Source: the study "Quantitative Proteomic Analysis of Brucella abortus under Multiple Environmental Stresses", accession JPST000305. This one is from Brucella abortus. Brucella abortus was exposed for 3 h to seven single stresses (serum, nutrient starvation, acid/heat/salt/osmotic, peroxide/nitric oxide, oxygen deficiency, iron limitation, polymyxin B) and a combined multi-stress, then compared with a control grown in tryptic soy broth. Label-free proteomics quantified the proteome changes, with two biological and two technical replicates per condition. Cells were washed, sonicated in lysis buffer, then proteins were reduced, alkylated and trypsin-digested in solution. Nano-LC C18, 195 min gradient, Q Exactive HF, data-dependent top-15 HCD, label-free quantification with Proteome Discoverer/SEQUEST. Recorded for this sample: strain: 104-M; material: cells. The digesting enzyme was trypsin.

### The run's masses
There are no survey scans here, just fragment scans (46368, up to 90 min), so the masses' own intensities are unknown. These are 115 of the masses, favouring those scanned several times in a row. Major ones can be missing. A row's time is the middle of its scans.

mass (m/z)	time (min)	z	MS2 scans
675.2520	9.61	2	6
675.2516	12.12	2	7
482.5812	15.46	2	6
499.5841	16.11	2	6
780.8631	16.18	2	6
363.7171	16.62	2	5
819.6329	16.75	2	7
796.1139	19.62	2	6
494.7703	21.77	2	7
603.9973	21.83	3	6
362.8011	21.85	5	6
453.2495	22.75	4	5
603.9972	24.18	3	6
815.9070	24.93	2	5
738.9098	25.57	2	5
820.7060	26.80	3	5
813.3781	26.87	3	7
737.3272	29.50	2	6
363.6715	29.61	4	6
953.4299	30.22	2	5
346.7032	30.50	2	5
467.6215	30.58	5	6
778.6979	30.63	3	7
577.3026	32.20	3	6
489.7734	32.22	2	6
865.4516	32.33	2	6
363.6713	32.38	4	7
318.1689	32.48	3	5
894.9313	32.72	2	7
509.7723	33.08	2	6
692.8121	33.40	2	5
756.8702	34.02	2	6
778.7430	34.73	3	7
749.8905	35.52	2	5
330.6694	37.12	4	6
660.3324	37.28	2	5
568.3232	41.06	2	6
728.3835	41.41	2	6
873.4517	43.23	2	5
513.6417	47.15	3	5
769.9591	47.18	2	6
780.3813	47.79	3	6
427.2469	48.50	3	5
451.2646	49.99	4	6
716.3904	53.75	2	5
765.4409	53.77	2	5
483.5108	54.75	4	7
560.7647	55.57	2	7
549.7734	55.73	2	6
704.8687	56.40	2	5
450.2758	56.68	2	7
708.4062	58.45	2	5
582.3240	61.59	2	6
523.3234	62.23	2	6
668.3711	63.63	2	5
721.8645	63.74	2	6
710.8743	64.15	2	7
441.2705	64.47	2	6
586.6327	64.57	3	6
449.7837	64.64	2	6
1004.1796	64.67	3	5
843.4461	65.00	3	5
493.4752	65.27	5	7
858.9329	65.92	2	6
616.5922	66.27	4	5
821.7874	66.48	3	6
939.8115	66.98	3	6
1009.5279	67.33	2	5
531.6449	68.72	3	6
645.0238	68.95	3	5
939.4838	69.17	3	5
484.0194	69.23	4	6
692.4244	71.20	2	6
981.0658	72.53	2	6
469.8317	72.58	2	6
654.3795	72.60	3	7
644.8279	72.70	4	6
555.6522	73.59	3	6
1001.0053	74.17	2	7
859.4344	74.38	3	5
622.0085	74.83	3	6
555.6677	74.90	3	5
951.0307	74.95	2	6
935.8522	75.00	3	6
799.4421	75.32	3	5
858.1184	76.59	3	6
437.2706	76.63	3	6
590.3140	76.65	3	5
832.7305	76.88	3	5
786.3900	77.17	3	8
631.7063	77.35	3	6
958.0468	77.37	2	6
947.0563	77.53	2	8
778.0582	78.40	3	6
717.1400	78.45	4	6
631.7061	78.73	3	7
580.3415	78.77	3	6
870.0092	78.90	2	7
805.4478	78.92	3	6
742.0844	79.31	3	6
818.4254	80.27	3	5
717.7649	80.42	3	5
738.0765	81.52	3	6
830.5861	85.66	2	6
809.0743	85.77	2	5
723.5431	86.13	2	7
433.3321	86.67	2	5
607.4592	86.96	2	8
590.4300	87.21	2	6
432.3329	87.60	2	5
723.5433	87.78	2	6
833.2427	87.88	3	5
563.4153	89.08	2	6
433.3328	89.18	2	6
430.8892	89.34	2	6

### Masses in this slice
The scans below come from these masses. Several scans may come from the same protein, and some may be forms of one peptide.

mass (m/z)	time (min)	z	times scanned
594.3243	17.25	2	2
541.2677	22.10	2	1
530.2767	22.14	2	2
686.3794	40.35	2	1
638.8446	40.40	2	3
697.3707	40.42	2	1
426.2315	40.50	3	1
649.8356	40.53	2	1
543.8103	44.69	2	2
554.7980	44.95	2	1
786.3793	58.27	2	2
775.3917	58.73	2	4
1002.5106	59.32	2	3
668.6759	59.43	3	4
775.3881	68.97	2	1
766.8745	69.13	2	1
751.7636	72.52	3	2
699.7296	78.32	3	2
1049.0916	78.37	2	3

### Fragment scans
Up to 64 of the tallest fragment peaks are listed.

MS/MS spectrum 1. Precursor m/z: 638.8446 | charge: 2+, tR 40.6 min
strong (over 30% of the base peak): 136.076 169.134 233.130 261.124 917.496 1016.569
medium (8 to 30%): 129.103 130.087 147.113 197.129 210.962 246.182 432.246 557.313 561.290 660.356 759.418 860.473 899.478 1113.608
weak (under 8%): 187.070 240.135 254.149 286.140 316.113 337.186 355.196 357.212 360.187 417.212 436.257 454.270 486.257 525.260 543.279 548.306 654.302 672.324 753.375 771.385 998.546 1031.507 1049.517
Proposed peptides:
- YPVGTVVEGEVK	0.99
Matched peaks:
- y(1), 147.113
- y(2), 246.182
- y(4), 432.246
- y(5), 561.290
- y(6), 660.356
- y(7), 759.418
- y(8), 860.473
- y(9), 917.496
- y(10), 1016.569
- y(11), 1113.608
- y(11) 2+, 557.313
- b(2), 261.124
- b(3), 360.187
- b(4), 417.212
- b(10), 1031.507
- y(1)-H2O, 129.103
- y(1)-NH3, 130.087
- y(3)-H2O, 357.212
- y(5)-H2O, 543.279
- y(9)-H2O, 899.478
- y(10)-H2O, 998.546
- y(11)-H2O 2+, 548.306
- a(2), 233.130
- int. PV-CO, 169.134
- int. EG, 187.070
- int. PV, 197.129
- int. PVG, 254.149
- int. VEG, 286.140
- int. EGE, 316.113
- int. PVGT, 355.196
- int. PVGTV, 454.270
- Y immonium, 136.076

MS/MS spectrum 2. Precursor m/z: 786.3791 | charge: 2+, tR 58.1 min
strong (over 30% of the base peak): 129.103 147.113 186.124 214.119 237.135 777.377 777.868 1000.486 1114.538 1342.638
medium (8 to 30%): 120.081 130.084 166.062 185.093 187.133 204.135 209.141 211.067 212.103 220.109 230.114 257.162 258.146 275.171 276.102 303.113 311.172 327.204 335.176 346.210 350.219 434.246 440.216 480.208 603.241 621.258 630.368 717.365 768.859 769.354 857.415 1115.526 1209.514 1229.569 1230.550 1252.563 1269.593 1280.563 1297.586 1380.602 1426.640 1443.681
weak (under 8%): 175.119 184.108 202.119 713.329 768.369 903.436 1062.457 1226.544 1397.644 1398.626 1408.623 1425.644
Proposed peptides: no reliable match

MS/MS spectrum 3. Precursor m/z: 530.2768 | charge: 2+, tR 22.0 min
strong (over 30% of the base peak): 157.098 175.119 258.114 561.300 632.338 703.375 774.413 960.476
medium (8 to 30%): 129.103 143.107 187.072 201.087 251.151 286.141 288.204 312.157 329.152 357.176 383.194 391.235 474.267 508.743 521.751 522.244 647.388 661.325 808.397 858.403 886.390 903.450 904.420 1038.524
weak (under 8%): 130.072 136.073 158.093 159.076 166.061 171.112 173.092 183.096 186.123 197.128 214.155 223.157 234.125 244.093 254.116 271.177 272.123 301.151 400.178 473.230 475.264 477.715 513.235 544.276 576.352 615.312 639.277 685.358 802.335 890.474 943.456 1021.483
Proposed peptides:
- VGEAAASGELR	0.99
Matched peaks:
- y(1), 175.119
- y(2), 288.204
- y(4), 474.267
- y(5), 561.300
- y(6), 632.338
- y(7), 703.375
- y(8), 774.413
- y(9), 903.450
- y(10), 960.476
- b(2), 157.098
- b(3), 286.141
- b(4), 357.176
- y(1)-NH3, 158.093
- y(2)-NH3, 271.177
- y(5)-NH3, 544.276
- y(6)-NH3, 615.312
- y(7)-H2O, 685.358
- y(10)-NH3, 943.456
- a(2), 129.103
- int. AS, 159.076
- int. EA-CO, 173.092
- int. GE, 187.072
- int. EA, 201.087
- int. EAA-H2O, 254.116
- int. EAA, 272.123
- int. AAAS, 301.151

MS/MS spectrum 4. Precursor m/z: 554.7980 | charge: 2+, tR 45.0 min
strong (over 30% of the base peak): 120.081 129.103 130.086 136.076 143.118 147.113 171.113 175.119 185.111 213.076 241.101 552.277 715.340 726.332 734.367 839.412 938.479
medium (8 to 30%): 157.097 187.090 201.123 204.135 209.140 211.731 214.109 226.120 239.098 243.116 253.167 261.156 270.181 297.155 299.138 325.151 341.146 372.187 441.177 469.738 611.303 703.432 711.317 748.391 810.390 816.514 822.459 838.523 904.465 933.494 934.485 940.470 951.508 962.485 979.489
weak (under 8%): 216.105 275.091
Proposed peptides:
- AVVLDVDVEK plus a sodium ion in place of a proton (+21.982 Da), site not determined	0.90
Matched peaks:
- y(1), 147.113
- y(5), 611.303
- y(6), 726.332
- y(7), 839.412
- y(8), 938.479
- y(8) 2+, 469.738
- b(2), 171.113
- b(3), 270.181
- b(7), 734.367
- b(9), 962.485
- y(1)-H2O, 129.103
- y(1)-NH3, 130.086
- a(2), 143.118
- a(9), 934.485

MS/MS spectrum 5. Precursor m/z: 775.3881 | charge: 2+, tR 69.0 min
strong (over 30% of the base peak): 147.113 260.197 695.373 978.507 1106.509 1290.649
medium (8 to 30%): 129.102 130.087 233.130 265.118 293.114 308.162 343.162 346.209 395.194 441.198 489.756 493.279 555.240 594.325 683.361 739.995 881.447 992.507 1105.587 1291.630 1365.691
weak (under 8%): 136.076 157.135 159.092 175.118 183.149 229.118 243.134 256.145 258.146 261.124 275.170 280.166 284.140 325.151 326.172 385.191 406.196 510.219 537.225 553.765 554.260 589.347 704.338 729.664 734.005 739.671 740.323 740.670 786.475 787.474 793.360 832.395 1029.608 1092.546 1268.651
Proposed peptides:
- QTLDNPWTTFAQK	0.99
Matched peaks:
- y(1), 147.113
- y(2), 275.170
- y(3), 346.209
- y(4), 493.279
- y(5), 594.325
- y(6), 695.373
- y(7), 881.447
- y(8), 978.507
- y(8) 2+, 489.756
- y(9), 1092.546
- y(1)-H2O, 129.102
- y(1)-NH3, 130.087
- y(2)-NH3, 258.146
- b(3)-NH3, 326.172
- b(4)-NH3, 441.198
- b(5)-H2O, 554.260
- b(5)-NH3, 555.240
- int. LD, 229.118
- int. PW-CO, 256.145
- int. PW, 284.140
- int. LDN, 343.162
- int. PWTTFA, 704.338
- W immonium, 159.092

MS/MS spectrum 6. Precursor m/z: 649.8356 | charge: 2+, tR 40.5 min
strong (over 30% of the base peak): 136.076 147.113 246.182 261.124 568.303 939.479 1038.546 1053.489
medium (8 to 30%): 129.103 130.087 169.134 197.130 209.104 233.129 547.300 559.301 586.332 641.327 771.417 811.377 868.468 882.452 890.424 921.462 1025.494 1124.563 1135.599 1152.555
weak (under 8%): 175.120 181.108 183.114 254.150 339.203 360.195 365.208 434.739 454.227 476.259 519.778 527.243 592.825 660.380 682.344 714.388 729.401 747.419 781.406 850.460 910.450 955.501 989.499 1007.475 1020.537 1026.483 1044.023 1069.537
Against scan 1, this peptide measures about 21.98 Da heavier. Recurring here: that scan's b(2), b(3), y(1) and y(2). Moved by the same mass: that scan's b(10) to 1053.489, y(4) to 454.227, y(6) to 682.344, y(7) to 781.406, y(8) to 882.452.
Proposed peptides:
- YPVGTVVEGEVK + a sodium ion in place of a proton (+21.982 Da) (site open)	0.90
Matched peaks:
- y(1), 147.113
- y(2), 246.182
- y(4), 454.227
- y(6), 682.344
- y(7), 781.406
- y(8), 882.452
- y(9), 939.479
- y(10), 1038.546
- y(10) 2+, 519.778
- y(11), 1135.599
- y(11) 2+, 568.303
- b(2), 261.124
- b(3), 360.195
- b(10), 1053.489
- b(11), 1152.555
- y(1)-H2O, 129.103
- y(1)-NH3, 130.087
- y(9)-H2O, 921.462
- y(10)-H2O, 1020.537
- y(11)-H2O 2+, 559.301
- a(2), 233.129
- a(10), 1025.494
- a(11), 1124.563
- parent-NH3 2+, 641.327
- int. PV-CO, 169.134
- int. PV, 197.130
- int. PVG, 254.150
- Y immonium, 136.076

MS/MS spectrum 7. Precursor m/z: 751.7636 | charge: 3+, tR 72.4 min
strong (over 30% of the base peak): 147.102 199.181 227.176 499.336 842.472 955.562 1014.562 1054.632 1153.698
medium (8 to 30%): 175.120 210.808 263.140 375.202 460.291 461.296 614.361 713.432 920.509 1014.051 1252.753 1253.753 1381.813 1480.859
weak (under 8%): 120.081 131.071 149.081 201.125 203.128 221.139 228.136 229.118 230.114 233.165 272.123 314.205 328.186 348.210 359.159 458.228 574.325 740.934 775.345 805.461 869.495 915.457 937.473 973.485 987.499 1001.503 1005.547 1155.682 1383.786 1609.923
Proposed peptides:
- ILSTTQEVEVVVLEVDPVKR	0.99
Matched peaks:
- y(1), 175.120
- y(4), 499.336
- y(5), 614.361
- y(6), 713.432
- y(7), 842.472
- y(8), 955.562
- y(9), 1054.632
- y(10), 1153.698
- y(11), 1252.753
- y(12), 1381.813
- y(13), 1480.859
- y(13) 2+, 740.934
- y(14), 1609.923
- y(14) 2+, 805.461
- y(15) 2+, 869.495
- y(18) 2+, 1014.051
- b(2), 227.176
- b(3), 314.205
- b(9), 1001.503
- y(6)-H2O 2+, 348.210
- y(18)-NH3 2+, 1005.547
- a(2), 199.181
- int. LS, 201.125
- int. EV, 229.118
- int. TQ, 230.114
- int. VEV, 328.186
- int. TQE, 359.159
- int. TQEV, 458.228
- y(11) isotope, 1253.753

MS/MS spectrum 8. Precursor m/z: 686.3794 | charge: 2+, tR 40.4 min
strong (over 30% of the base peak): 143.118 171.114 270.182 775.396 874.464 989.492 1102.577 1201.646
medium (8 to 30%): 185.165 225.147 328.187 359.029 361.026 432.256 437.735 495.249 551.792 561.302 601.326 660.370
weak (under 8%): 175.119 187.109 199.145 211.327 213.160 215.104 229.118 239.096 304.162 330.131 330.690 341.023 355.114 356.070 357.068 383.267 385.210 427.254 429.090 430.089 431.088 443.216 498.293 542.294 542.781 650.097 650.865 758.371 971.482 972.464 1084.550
Relative to scan 4, the neutral mass is about 263.16 Da heavier. Recurring here: that scan's b(2) and b(3). Shifted by that mass, divided by the ion's charge: that scan's y(5) to 874.464 (y(7) here), y(6) to 989.492 (y(8) here), y(7) to 1102.577 (y(9) here), y(8) to 1201.646 (y(10) here), y(8) 2+ to 601.326 (y(10) 2+ here).
Proposed peptides:
- AVVLDVDVEKER	0.99
Matched peaks:
- y(1), 175.119
- y(2), 304.162
- y(3), 432.256
- y(4), 561.302
- y(5), 660.370
- y(6), 775.396
- y(7), 874.464
- y(7) 2+, 437.735
- y(8), 989.492
- y(8) 2+, 495.249
- y(9), 1102.577
- y(9) 2+, 551.792
- y(10), 1201.646
- y(10) 2+, 601.326
- y(11) 2+, 650.865
- b(2), 171.114
- b(3), 270.182
- b(4), 383.267
- b(5), 498.293
- y(6)-NH3, 758.371
- y(8)-H2O, 971.482
- y(8)-NH3, 972.464
- y(9)-H2O 2+, 542.781
- a(2), 143.118
- int. VL-CO, 185.165
- int. DV-CO, 187.109
- int. VV, 199.145
- int. VL, 213.160
- int. DV, 215.104
- int. LD, 229.118
- int. VLD, 328.187
- int. DVD, 330.131
- int. VVLD, 427.254
- int. LDVD, 443.216

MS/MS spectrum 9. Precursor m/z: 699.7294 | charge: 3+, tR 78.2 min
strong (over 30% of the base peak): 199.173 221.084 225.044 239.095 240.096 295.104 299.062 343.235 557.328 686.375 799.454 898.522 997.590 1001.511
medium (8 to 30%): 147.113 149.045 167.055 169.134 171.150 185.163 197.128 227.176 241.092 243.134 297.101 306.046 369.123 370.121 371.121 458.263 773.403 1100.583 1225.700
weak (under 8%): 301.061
Relative to scan 7, this peptide measures about 156.10 Da lighter. The peaks in common include that scan's b(2) and b(9). Moved by the same mass: scan 7's y(4) to 343.235 (y(3) here), y(5) to 458.263 (y(4) here), y(6) to 557.328 (y(5) here), y(7) to 686.375 (y(6) here), y(8) to 799.454 (y(7) here).
Proposed peptides:
- ILSTTQEVEVVVLEVDPVK	0.99
Matched peaks:
- y(1), 147.113
- y(3), 343.235
- y(4), 458.263
- y(5), 557.328
- y(6), 686.375
- y(7), 799.454
- y(8), 898.522
- y(9), 997.590
- y(11), 1225.700
- b(2), 227.176
- b(7), 773.403
- b(9), 1001.511
- b(10), 1100.583
- int. PV-CO, 169.134
- int. PV, 197.128
- int. LE, 243.134

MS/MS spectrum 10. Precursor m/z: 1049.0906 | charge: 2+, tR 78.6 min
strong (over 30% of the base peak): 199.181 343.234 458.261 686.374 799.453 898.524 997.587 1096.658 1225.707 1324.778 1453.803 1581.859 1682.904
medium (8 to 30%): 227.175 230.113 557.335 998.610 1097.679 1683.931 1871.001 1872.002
The same neutral mass as scan 9, at another charge and at about the same time. Shared peaks include scan 9's y(3), y(4), y(5), y(6), y(7), y(8), y(9) and y(11).
Proposed peptides:
- ILSTTQEVEVVVLEVDPVK	0.99
Matched peaks:
- y(3), 343.234
- y(4), 458.261
- y(5), 557.335
- y(6), 686.374
- y(7), 799.453
- y(8), 898.524
- y(9), 997.587
- y(10), 1096.658
- y(11), 1225.707
- y(12), 1324.778
- y(13), 1453.803
- y(14), 1581.859
- y(15), 1682.904
- y(17), 1871.001
- b(2), 227.175
- a(2), 199.181
- int. TQ, 230.113
- y(17) isotope, 1872.002

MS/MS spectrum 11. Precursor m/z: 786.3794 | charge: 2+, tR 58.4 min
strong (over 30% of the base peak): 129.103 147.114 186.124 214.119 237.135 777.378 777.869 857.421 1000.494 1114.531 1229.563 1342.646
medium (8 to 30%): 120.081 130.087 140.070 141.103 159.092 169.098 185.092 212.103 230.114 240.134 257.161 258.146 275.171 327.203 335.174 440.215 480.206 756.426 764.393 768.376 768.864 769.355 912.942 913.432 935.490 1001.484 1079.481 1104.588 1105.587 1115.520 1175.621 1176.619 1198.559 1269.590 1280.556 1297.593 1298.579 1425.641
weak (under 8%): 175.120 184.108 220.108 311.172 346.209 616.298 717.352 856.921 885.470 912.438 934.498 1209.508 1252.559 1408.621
Proposed peptides: none found

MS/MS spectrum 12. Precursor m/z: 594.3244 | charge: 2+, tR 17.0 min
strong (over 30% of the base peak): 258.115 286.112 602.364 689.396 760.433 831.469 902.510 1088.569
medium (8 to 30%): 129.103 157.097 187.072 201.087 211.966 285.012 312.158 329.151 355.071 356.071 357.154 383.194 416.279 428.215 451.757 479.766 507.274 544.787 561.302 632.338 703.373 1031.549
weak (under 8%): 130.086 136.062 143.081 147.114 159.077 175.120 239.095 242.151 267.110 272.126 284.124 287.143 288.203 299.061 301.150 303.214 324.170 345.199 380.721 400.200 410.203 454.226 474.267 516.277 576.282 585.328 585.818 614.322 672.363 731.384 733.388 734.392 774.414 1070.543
Relative to scan 3, this peptide measures about 128.10 Da heavier. Shared peaks include scan 3's b(2). Shifted by that mass: scan 3's y(1) to 303.214 (y(2) here), y(4) to 602.364 (y(5) here), y(5) to 689.396 (y(6) here), y(6) to 760.433 (y(7) here), y(7) to 831.469 (y(8) here).
Proposed peptides:
- VGEAAASGELRK	0.99
Matched peaks:
- y(1), 147.114
- y(2), 303.214
- y(5), 602.364
- y(6), 689.396
- y(6) 2+, 345.199
- y(7), 760.433
- y(7) 2+, 380.721
- y(8), 831.469
- y(9), 902.510
- y(9) 2+, 451.757
- y(10), 1031.549
- y(10) 2+, 516.277
- y(11), 1088.569
- y(11) 2+, 544.787
- b(2), 157.097
- b(5), 428.215
- y(1)-NH3, 130.086
- y(6)-NH3, 672.363
- y(10)-H2O 2+, 507.274
- b(5)-H2O, 410.203
- a(2), 129.103
- int. AA, 143.081
- int. AS, 159.077
- int. GE, 187.072
- int. EA, 201.087
- int. EAA, 272.126
- int. AAAS, 301.150

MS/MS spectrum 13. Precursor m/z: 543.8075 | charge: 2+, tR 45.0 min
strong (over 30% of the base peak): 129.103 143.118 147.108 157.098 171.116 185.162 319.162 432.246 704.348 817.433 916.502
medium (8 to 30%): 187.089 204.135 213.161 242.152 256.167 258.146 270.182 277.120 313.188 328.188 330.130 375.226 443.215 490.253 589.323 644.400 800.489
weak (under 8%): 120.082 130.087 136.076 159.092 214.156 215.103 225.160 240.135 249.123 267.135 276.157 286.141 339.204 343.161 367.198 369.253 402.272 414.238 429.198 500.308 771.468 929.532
Relative to scan 4, this peptide measures about 21.98 Da lighter. Shared peaks include that scan's b(2) and b(3). Shifted by that mass: scan 4's y(5) to 589.323, y(6) to 704.348, y(7) to 817.433, y(8) to 916.502.
Proposed peptides:
- AVVLDVDVEK	0.99
Matched peaks:
- y(2), 276.157
- y(3), 375.226
- y(4), 490.253
- y(5), 589.323
- y(6), 704.348
- y(7), 817.433
- y(8), 916.502
- b(2), 171.116
- b(3), 270.182
- y(1)-H2O, 129.103
- y(1)-NH3, 130.087
- y(2)-H2O, 258.146
- a(2), 143.118
- int. VL, 213.161
- int. DV, 215.103
- int. VLD, 328.188
- int. DVD, 330.130
- int. DVDV, 429.198
- int. LDVD, 443.215

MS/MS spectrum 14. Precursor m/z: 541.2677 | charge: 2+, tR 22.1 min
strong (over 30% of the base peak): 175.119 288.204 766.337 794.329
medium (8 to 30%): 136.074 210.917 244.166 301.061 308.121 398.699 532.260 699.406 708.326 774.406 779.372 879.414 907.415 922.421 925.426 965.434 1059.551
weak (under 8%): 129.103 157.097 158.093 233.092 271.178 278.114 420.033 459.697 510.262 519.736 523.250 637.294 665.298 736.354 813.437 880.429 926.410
Against scan 3, the neutral mass is about 21.98 Da heavier. The peaks in common include scan 3's b(2), y(1), y(2) and y(8). Shifted by that mass: that scan's b(3) to 308.121.
Proposed peptides:
- VGEAAASGELR and a sodium ion in place of a proton (+21.982 Da), position not fixed by the fragments	0.90
Matched peaks:
- y(1), 175.119
- y(2), 288.204
- y(8), 774.406
- b(2), 157.097
- b(3), 308.121
- b(9), 794.329
- b(10), 907.415
- y(1)-NH3, 158.093
- y(2)-NH3, 271.178
- y(10)-NH3, 965.434
- a(2), 129.103
- a(9), 766.337
- a(10), 879.414
- parent-H2O 2+, 532.260

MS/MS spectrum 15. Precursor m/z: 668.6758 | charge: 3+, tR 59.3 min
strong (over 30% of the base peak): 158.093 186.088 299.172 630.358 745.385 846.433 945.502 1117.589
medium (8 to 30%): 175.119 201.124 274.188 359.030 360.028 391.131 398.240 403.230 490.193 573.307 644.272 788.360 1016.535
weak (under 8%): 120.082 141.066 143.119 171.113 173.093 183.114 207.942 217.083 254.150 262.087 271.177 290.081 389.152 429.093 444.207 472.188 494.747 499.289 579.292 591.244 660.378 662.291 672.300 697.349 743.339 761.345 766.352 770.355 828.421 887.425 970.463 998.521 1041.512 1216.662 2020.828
Proposed peptides:
- NAIVTC[+57.0215]EVTAVTDGGLEVR	0.99
Matched peaks:
- y(1), 175.119
- y(2), 274.188
- y(3), 403.230
- y(6), 630.358
- y(7), 745.385
- y(8), 846.433
- y(9), 945.502
- y(10), 1016.535
- y(11), 1117.589
- y(12), 1216.662
- b(2), 186.088
- b(3), 299.172
- b(4), 398.240
- b(5), 499.289
- b(7), 788.360
- b(8), 887.425
- y(8)-H2O, 828.421
- y(10)-H2O, 998.521
- b(7)-H2O, 770.355
- b(9)-H2O, 970.463
- b(10)-H2O, 1041.512
- a(2), 158.093
- a(3), 271.177
- int. AV-CO, 143.119
- int. AV, 171.113
- int. TA, 173.093
- int. VT-H2O, 183.114
- int. VT, 201.124
- int. TD, 217.083
- int. TC[+57.0215], 262.087
- int. C[+57.0215]E, 290.081
- int. C[+57.0215]EV, 389.152
- int. TC[+57.0215]E, 391.131

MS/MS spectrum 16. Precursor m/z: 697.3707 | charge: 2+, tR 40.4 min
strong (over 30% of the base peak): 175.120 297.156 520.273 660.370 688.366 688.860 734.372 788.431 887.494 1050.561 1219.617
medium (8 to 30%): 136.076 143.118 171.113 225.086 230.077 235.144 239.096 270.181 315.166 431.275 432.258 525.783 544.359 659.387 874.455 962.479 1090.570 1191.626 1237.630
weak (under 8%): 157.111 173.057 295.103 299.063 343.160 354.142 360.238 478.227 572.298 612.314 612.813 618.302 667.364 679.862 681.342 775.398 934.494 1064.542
Compared with scan 8, this peptide measures about 21.98 Da heavier. Recurring here: scan 8's b(2), b(3), y(1), y(3), y(5), y(6) and y(7). Moved by the same mass, divided by the ion's charge: scan 8's b(5) to 520.273, y(10) 2+ to 612.314.
Proposed peptides:
- AVVLDVDVEKER with a sodium ion in place of a proton (+21.982 Da) (unlocalised)	0.90
Matched peaks:
- y(1), 175.120
- y(3), 432.258
- y(5), 660.370
- y(6), 775.398
- y(7), 874.455
- y(10) 2+, 612.314
- b(2), 171.113
- b(3), 270.181
- b(5), 520.273
- b(7), 734.372
- b(9), 962.479
- b(10), 1090.570
- b(11), 1219.617
- a(2), 143.118
- a(11), 1191.626
- parent-H2O 2+, 688.366
- parent-NH3 2+, 688.860
- y(10) 2+ isotope, 612.813

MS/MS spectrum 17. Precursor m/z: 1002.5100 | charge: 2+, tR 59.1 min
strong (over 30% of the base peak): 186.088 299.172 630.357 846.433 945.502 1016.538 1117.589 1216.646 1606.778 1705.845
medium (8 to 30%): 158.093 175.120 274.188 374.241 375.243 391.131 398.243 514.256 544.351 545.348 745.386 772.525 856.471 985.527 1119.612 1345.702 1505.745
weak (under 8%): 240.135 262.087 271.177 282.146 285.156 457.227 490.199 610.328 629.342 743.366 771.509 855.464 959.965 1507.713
Same neutral mass as scan 15, at another charge and at about the same time. Recurring here: scan 15's y(2), y(6), y(7), y(8), y(9), y(10), y(11) and y(12).
Proposed peptides:
- NAIVTC[+57.0215]EVTAVTDGGLEVR	0.99
Matched peaks:
- y(1), 175.120
- y(2), 274.188
- y(6), 630.357
- y(7), 745.386
- y(8), 846.433
- y(9), 945.502
- y(10), 1016.538
- y(11), 1117.589
- y(12), 1216.646
- y(13), 1345.702
- y(15), 1606.778
- y(16), 1705.845
- b(2), 186.088
- b(3), 299.172
- b(4), 398.243
- b(3)-NH3, 282.146
- a(2), 158.093
- a(3), 271.177
- int. TC[+57.0215], 262.087
- int. TC[+57.0215]E, 391.131
- int. VTC[+57.0215]E, 490.199

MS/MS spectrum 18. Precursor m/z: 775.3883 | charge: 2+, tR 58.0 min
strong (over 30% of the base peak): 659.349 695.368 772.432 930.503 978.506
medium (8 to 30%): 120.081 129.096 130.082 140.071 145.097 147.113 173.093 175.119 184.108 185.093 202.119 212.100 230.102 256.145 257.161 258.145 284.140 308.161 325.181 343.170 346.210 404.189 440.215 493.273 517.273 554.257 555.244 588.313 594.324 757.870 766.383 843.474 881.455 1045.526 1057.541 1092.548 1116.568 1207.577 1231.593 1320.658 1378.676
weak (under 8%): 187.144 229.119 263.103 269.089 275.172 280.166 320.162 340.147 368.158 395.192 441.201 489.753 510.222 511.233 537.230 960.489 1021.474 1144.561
Same precursor as scan 5, but 11 min earlier. The peaks in common include scan 5's y(3), y(4), y(5), y(6), y(7), y(8), y(8) 2+ and y(9).
Proposed peptides:
- QTLDNPWTTFAQK	0.99
Matched peaks:
- y(1), 147.113
- y(2), 275.172
- y(3), 346.210
- y(4), 493.273
- y(5), 594.324
- y(6), 695.368
- y(7), 881.455
- y(8), 978.506
- y(8) 2+, 489.753
- y(9), 1092.548
- y(10), 1207.577
- y(11), 1320.658
- y(2)-H2O, 257.161
- y(2)-NH3, 258.145
- y(8)-H2O, 960.489
- b(2)-H2O, 212.100
- b(4)-H2O, 440.215
- b(4)-NH3, 441.201
- b(5)-H2O, 554.257
- b(5)-NH3, 555.244
- a(2), 202.119
- parent-H2O 2+, 766.383
- int. LD, 229.119
- int. PW-CO, 256.145
- int. PW, 284.140
- int. TFA, 320.162
- F immonium, 120.081

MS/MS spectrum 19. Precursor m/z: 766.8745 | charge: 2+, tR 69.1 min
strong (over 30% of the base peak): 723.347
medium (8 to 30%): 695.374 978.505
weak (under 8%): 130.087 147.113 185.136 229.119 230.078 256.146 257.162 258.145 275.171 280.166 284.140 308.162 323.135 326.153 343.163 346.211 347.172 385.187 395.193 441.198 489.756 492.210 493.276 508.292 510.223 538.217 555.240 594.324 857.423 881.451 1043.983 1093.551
Relative to scan 5, this peptide measures about 17.03 Da lighter. Recurring here: that scan's y(2), y(3), y(4), y(5), y(6), y(7), y(8) and y(8) 2+.
Proposed peptides:
- [-17.0265]-QTLDNPWTTFAQK	0.99
Matched peaks:
- y(1), 147.113
- y(2), 275.171
- y(3), 346.211
- y(4), 493.276
- y(5), 594.324
- y(6), 695.374
- y(7), 881.451
- y(8), 978.505
- y(8) 2+, 489.756
- b(4), 441.198
- b(5), 555.240
- y(1)-NH3, 130.087
- y(2)-H2O, 257.162
- y(2)-NH3, 258.145
- b(3)-H2O, 308.162
- b(5)-NH3, 538.217
- int. LDN, 343.163
- int. FAQ, 347.172
- int. PWT, 385.187

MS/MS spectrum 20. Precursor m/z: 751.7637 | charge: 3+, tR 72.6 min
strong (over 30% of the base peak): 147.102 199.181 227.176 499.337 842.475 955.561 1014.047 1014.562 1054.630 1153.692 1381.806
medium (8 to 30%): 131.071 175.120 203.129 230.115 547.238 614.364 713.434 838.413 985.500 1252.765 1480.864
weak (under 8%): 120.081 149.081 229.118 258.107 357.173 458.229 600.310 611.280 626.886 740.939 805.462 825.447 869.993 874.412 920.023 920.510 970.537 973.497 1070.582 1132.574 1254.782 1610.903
The same precursor as scan 7 and at about the same time. Recurring here: that scan's y(9), y(10), y(11), y(12), y(13), y(13) 2+, y(14) 2+ and y(18) 2+.
Proposed peptides:
- ILSTTQEVEVVVLEVDPVKR	0.99
Matched peaks:
- y(1), 175.120
- y(4), 499.337
- y(5), 614.364
- y(6), 713.434
- y(7), 842.475
- y(8), 955.561
- y(9), 1054.630
- y(10), 1153.692
- y(11), 1252.765
- y(11) 2+, 626.886
- y(12), 1381.806
- y(13), 1480.864
- y(13) 2+, 740.939
- y(14) 2+, 805.462
- y(16) 2+, 920.023
- y(17) 2+, 970.537
- y(18) 2+, 1014.047
- b(2), 227.176
- y(7)-NH3, 825.447
- a(2), 199.181
- int. EV, 229.118
- int. TQ, 230.115
- int. QE, 258.107
- int. TQEV, 458.229

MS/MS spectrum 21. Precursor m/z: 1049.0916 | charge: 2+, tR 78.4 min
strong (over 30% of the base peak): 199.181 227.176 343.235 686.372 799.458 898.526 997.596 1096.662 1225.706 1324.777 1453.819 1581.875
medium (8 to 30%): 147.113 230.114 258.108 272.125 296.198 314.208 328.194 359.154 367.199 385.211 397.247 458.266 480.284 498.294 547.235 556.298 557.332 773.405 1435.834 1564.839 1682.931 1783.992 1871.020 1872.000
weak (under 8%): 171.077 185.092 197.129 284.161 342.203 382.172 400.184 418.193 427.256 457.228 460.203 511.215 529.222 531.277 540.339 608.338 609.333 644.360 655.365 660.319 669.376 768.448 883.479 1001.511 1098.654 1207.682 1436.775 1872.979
The same precursor as scan 10 and at about the same time. Recurring here: scan 10's y(9), y(10), y(11), y(12), y(13), y(14), y(15) and y(17).
Proposed peptides:
- ILSTTQEVEVVVLEVDPVK	0.99
Matched peaks:
- y(1), 147.113
- y(3), 343.235
- y(4), 458.266
- y(5), 557.332
- y(6), 686.372
- y(7), 799.458
- y(8), 898.526
- y(9), 997.596
- y(10), 1096.662
- y(11), 1225.706
- y(12), 1324.777
- y(13), 1453.819
- y(14), 1581.875
- y(15), 1682.931
- y(17), 1871.020
- b(2), 227.176
- b(3), 314.208
- b(6), 644.360
- b(7), 773.405
- b(9), 1001.511
- y(14)-NH3, 1564.839
- y(16)-H2O 2+, 883.479
- b(3)-H2O, 296.198
- b(4)-H2O, 397.247
- b(5)-H2O, 498.294
- a(2), 199.181
- int. PV, 197.129
- int. TQ, 230.114
- int. QE, 258.108
- int. VLE, 342.203
- int. TQE, 359.154
- int. STTQ, 418.193
- int. VEVV, 427.256
- int. EVEV, 457.228
- int. TTQE, 460.203

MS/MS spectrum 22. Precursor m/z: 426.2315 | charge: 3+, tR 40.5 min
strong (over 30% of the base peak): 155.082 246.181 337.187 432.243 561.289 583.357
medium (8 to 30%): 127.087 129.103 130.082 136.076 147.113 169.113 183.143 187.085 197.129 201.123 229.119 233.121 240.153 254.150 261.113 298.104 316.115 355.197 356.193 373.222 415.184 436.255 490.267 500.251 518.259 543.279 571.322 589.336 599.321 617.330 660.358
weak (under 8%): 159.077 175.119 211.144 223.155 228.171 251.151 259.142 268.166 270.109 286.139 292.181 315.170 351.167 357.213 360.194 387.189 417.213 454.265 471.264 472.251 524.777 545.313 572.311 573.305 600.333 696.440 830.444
Same neutral mass as scan 1, in a different charge state and at about the same time. The peaks in common include that scan's b(3), b(4), y(1), y(2), y(4), y(5) and y(6).
Proposed peptides:
- YPVGTVVEGEVK	0.99
Matched peaks:
- y(1), 147.113
- y(2), 246.181
- y(4), 432.243
- y(5), 561.289
- y(6), 660.358
- b(3), 360.194
- b(4), 417.213
- b(5), 518.259
- b(6), 617.330
- y(1)-H2O, 129.103
- y(2)-H2O, 228.171
- y(3)-H2O, 357.213
- y(5)-H2O, 543.279
- b(5)-H2O, 500.251
- b(6)-H2O, 599.321
- a(5), 490.267
- a(6), 589.336
- int. PVG, 254.150
- int. VEG, 286.139
- int. EGE-H2O, 298.104
- int. EGE, 316.115
- int. PVGT, 355.197
- int. VEGE, 415.184
- int. PVGTV, 454.265
- Y immonium, 136.076
Likely co-fragmented peptide: GPIPLPTR (2+, m/z 425.76): b(2) 155.082, y(1) 175.119, b(3) 268.166, y(3) 373.222, y(5) 583.357, y(6) 696.440

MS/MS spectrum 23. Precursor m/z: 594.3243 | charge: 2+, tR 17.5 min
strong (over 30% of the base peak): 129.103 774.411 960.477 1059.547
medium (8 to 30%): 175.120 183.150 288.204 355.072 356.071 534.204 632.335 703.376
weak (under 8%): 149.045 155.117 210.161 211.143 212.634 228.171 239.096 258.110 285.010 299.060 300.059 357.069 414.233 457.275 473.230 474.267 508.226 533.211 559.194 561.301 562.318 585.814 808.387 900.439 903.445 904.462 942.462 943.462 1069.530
Relative to scan 3, this peptide measures about 128.10 Da heavier. Recurring here: that scan's y(2), y(4), y(5), y(6), y(7), y(8), y(9) and y(10). Moved by the same mass: scan 3's b(3) to 414.233 (b(4) here).
Proposed peptides:
- KVGEAAASGELR	0.99
Matched peaks:
- y(1), 175.120
- y(2), 288.204
- y(4), 474.267
- y(5), 561.301
- y(6), 632.335
- y(7), 703.376
- y(8), 774.411
- y(9), 903.445
- y(10), 960.477
- y(11), 1059.547
- b(2), 228.171
- b(4), 414.233
- b(10), 900.439
- y(10)-H2O, 942.462
- y(10)-NH3, 943.462
- b(2)-H2O, 210.161
- b(2)-NH3, 211.143
- parent-NH3 2+, 585.814
- int. GEA, 258.110

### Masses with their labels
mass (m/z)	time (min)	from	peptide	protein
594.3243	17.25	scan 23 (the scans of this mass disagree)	KVGEAAASGELR	rpsA
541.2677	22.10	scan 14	VGEAAASGELR and a sodium ion in place of a proton (+21.982 Da), position not fixed by the fragments	rpsA
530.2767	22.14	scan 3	VGEAAASGELR	rpsA
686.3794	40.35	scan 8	AVVLDVDVEKER	rpsA
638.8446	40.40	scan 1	YPVGTVVEGEVK	rpsA
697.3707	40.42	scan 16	AVVLDVDVEKER plus a sodium ion in place of a proton (+21.982 Da), site not determined	rpsA
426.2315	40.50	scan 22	YPVGTVVEGEVK	rpsA
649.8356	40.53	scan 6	YPVGTVVEGEVK and a sodium ion in place of a proton (+21.982 Da), position not fixed by the fragments	rpsA
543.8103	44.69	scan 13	AVVLDVDVEK	rpsA
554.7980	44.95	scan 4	AVVLDVDVEK, carrying a sodium ion in place of a proton (+21.982 Da) at an undetermined site	rpsA
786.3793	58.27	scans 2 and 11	not assigned	-
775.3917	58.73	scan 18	QTLDNPWTTFAQK	rpsA
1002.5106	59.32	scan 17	NAIVTC[+57.0215]EVTAVTDGGLEVR	rpsA
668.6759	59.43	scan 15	NAIVTC[+57.0215]EVTAVTDGGLEVR	rpsA
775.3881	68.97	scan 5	QTLDNPWTTFAQK	rpsA
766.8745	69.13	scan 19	[-17.0265]-QTLDNPWTTFAQK	rpsA
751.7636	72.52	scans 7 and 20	ILSTTQEVEVVVLEVDPVKR	rpsA
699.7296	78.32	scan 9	ILSTTQEVEVVVLEVDPVK	rpsA
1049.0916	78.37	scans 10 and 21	ILSTTQEVEVVVLEVDPVK	rpsA

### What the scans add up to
- Scans 1, 3, 4, 5, 6, 7, 8, 9, 10, 12, 13, 14, 15, 16, 17, 18, 19, 20, 21, 22 and 23: 10 peptides of 30S ribosomal protein S1 (rpsA, Q57FY6). These scans cover residues 327-346, 354-378, 423-434 and 446-477 of its 566 residues.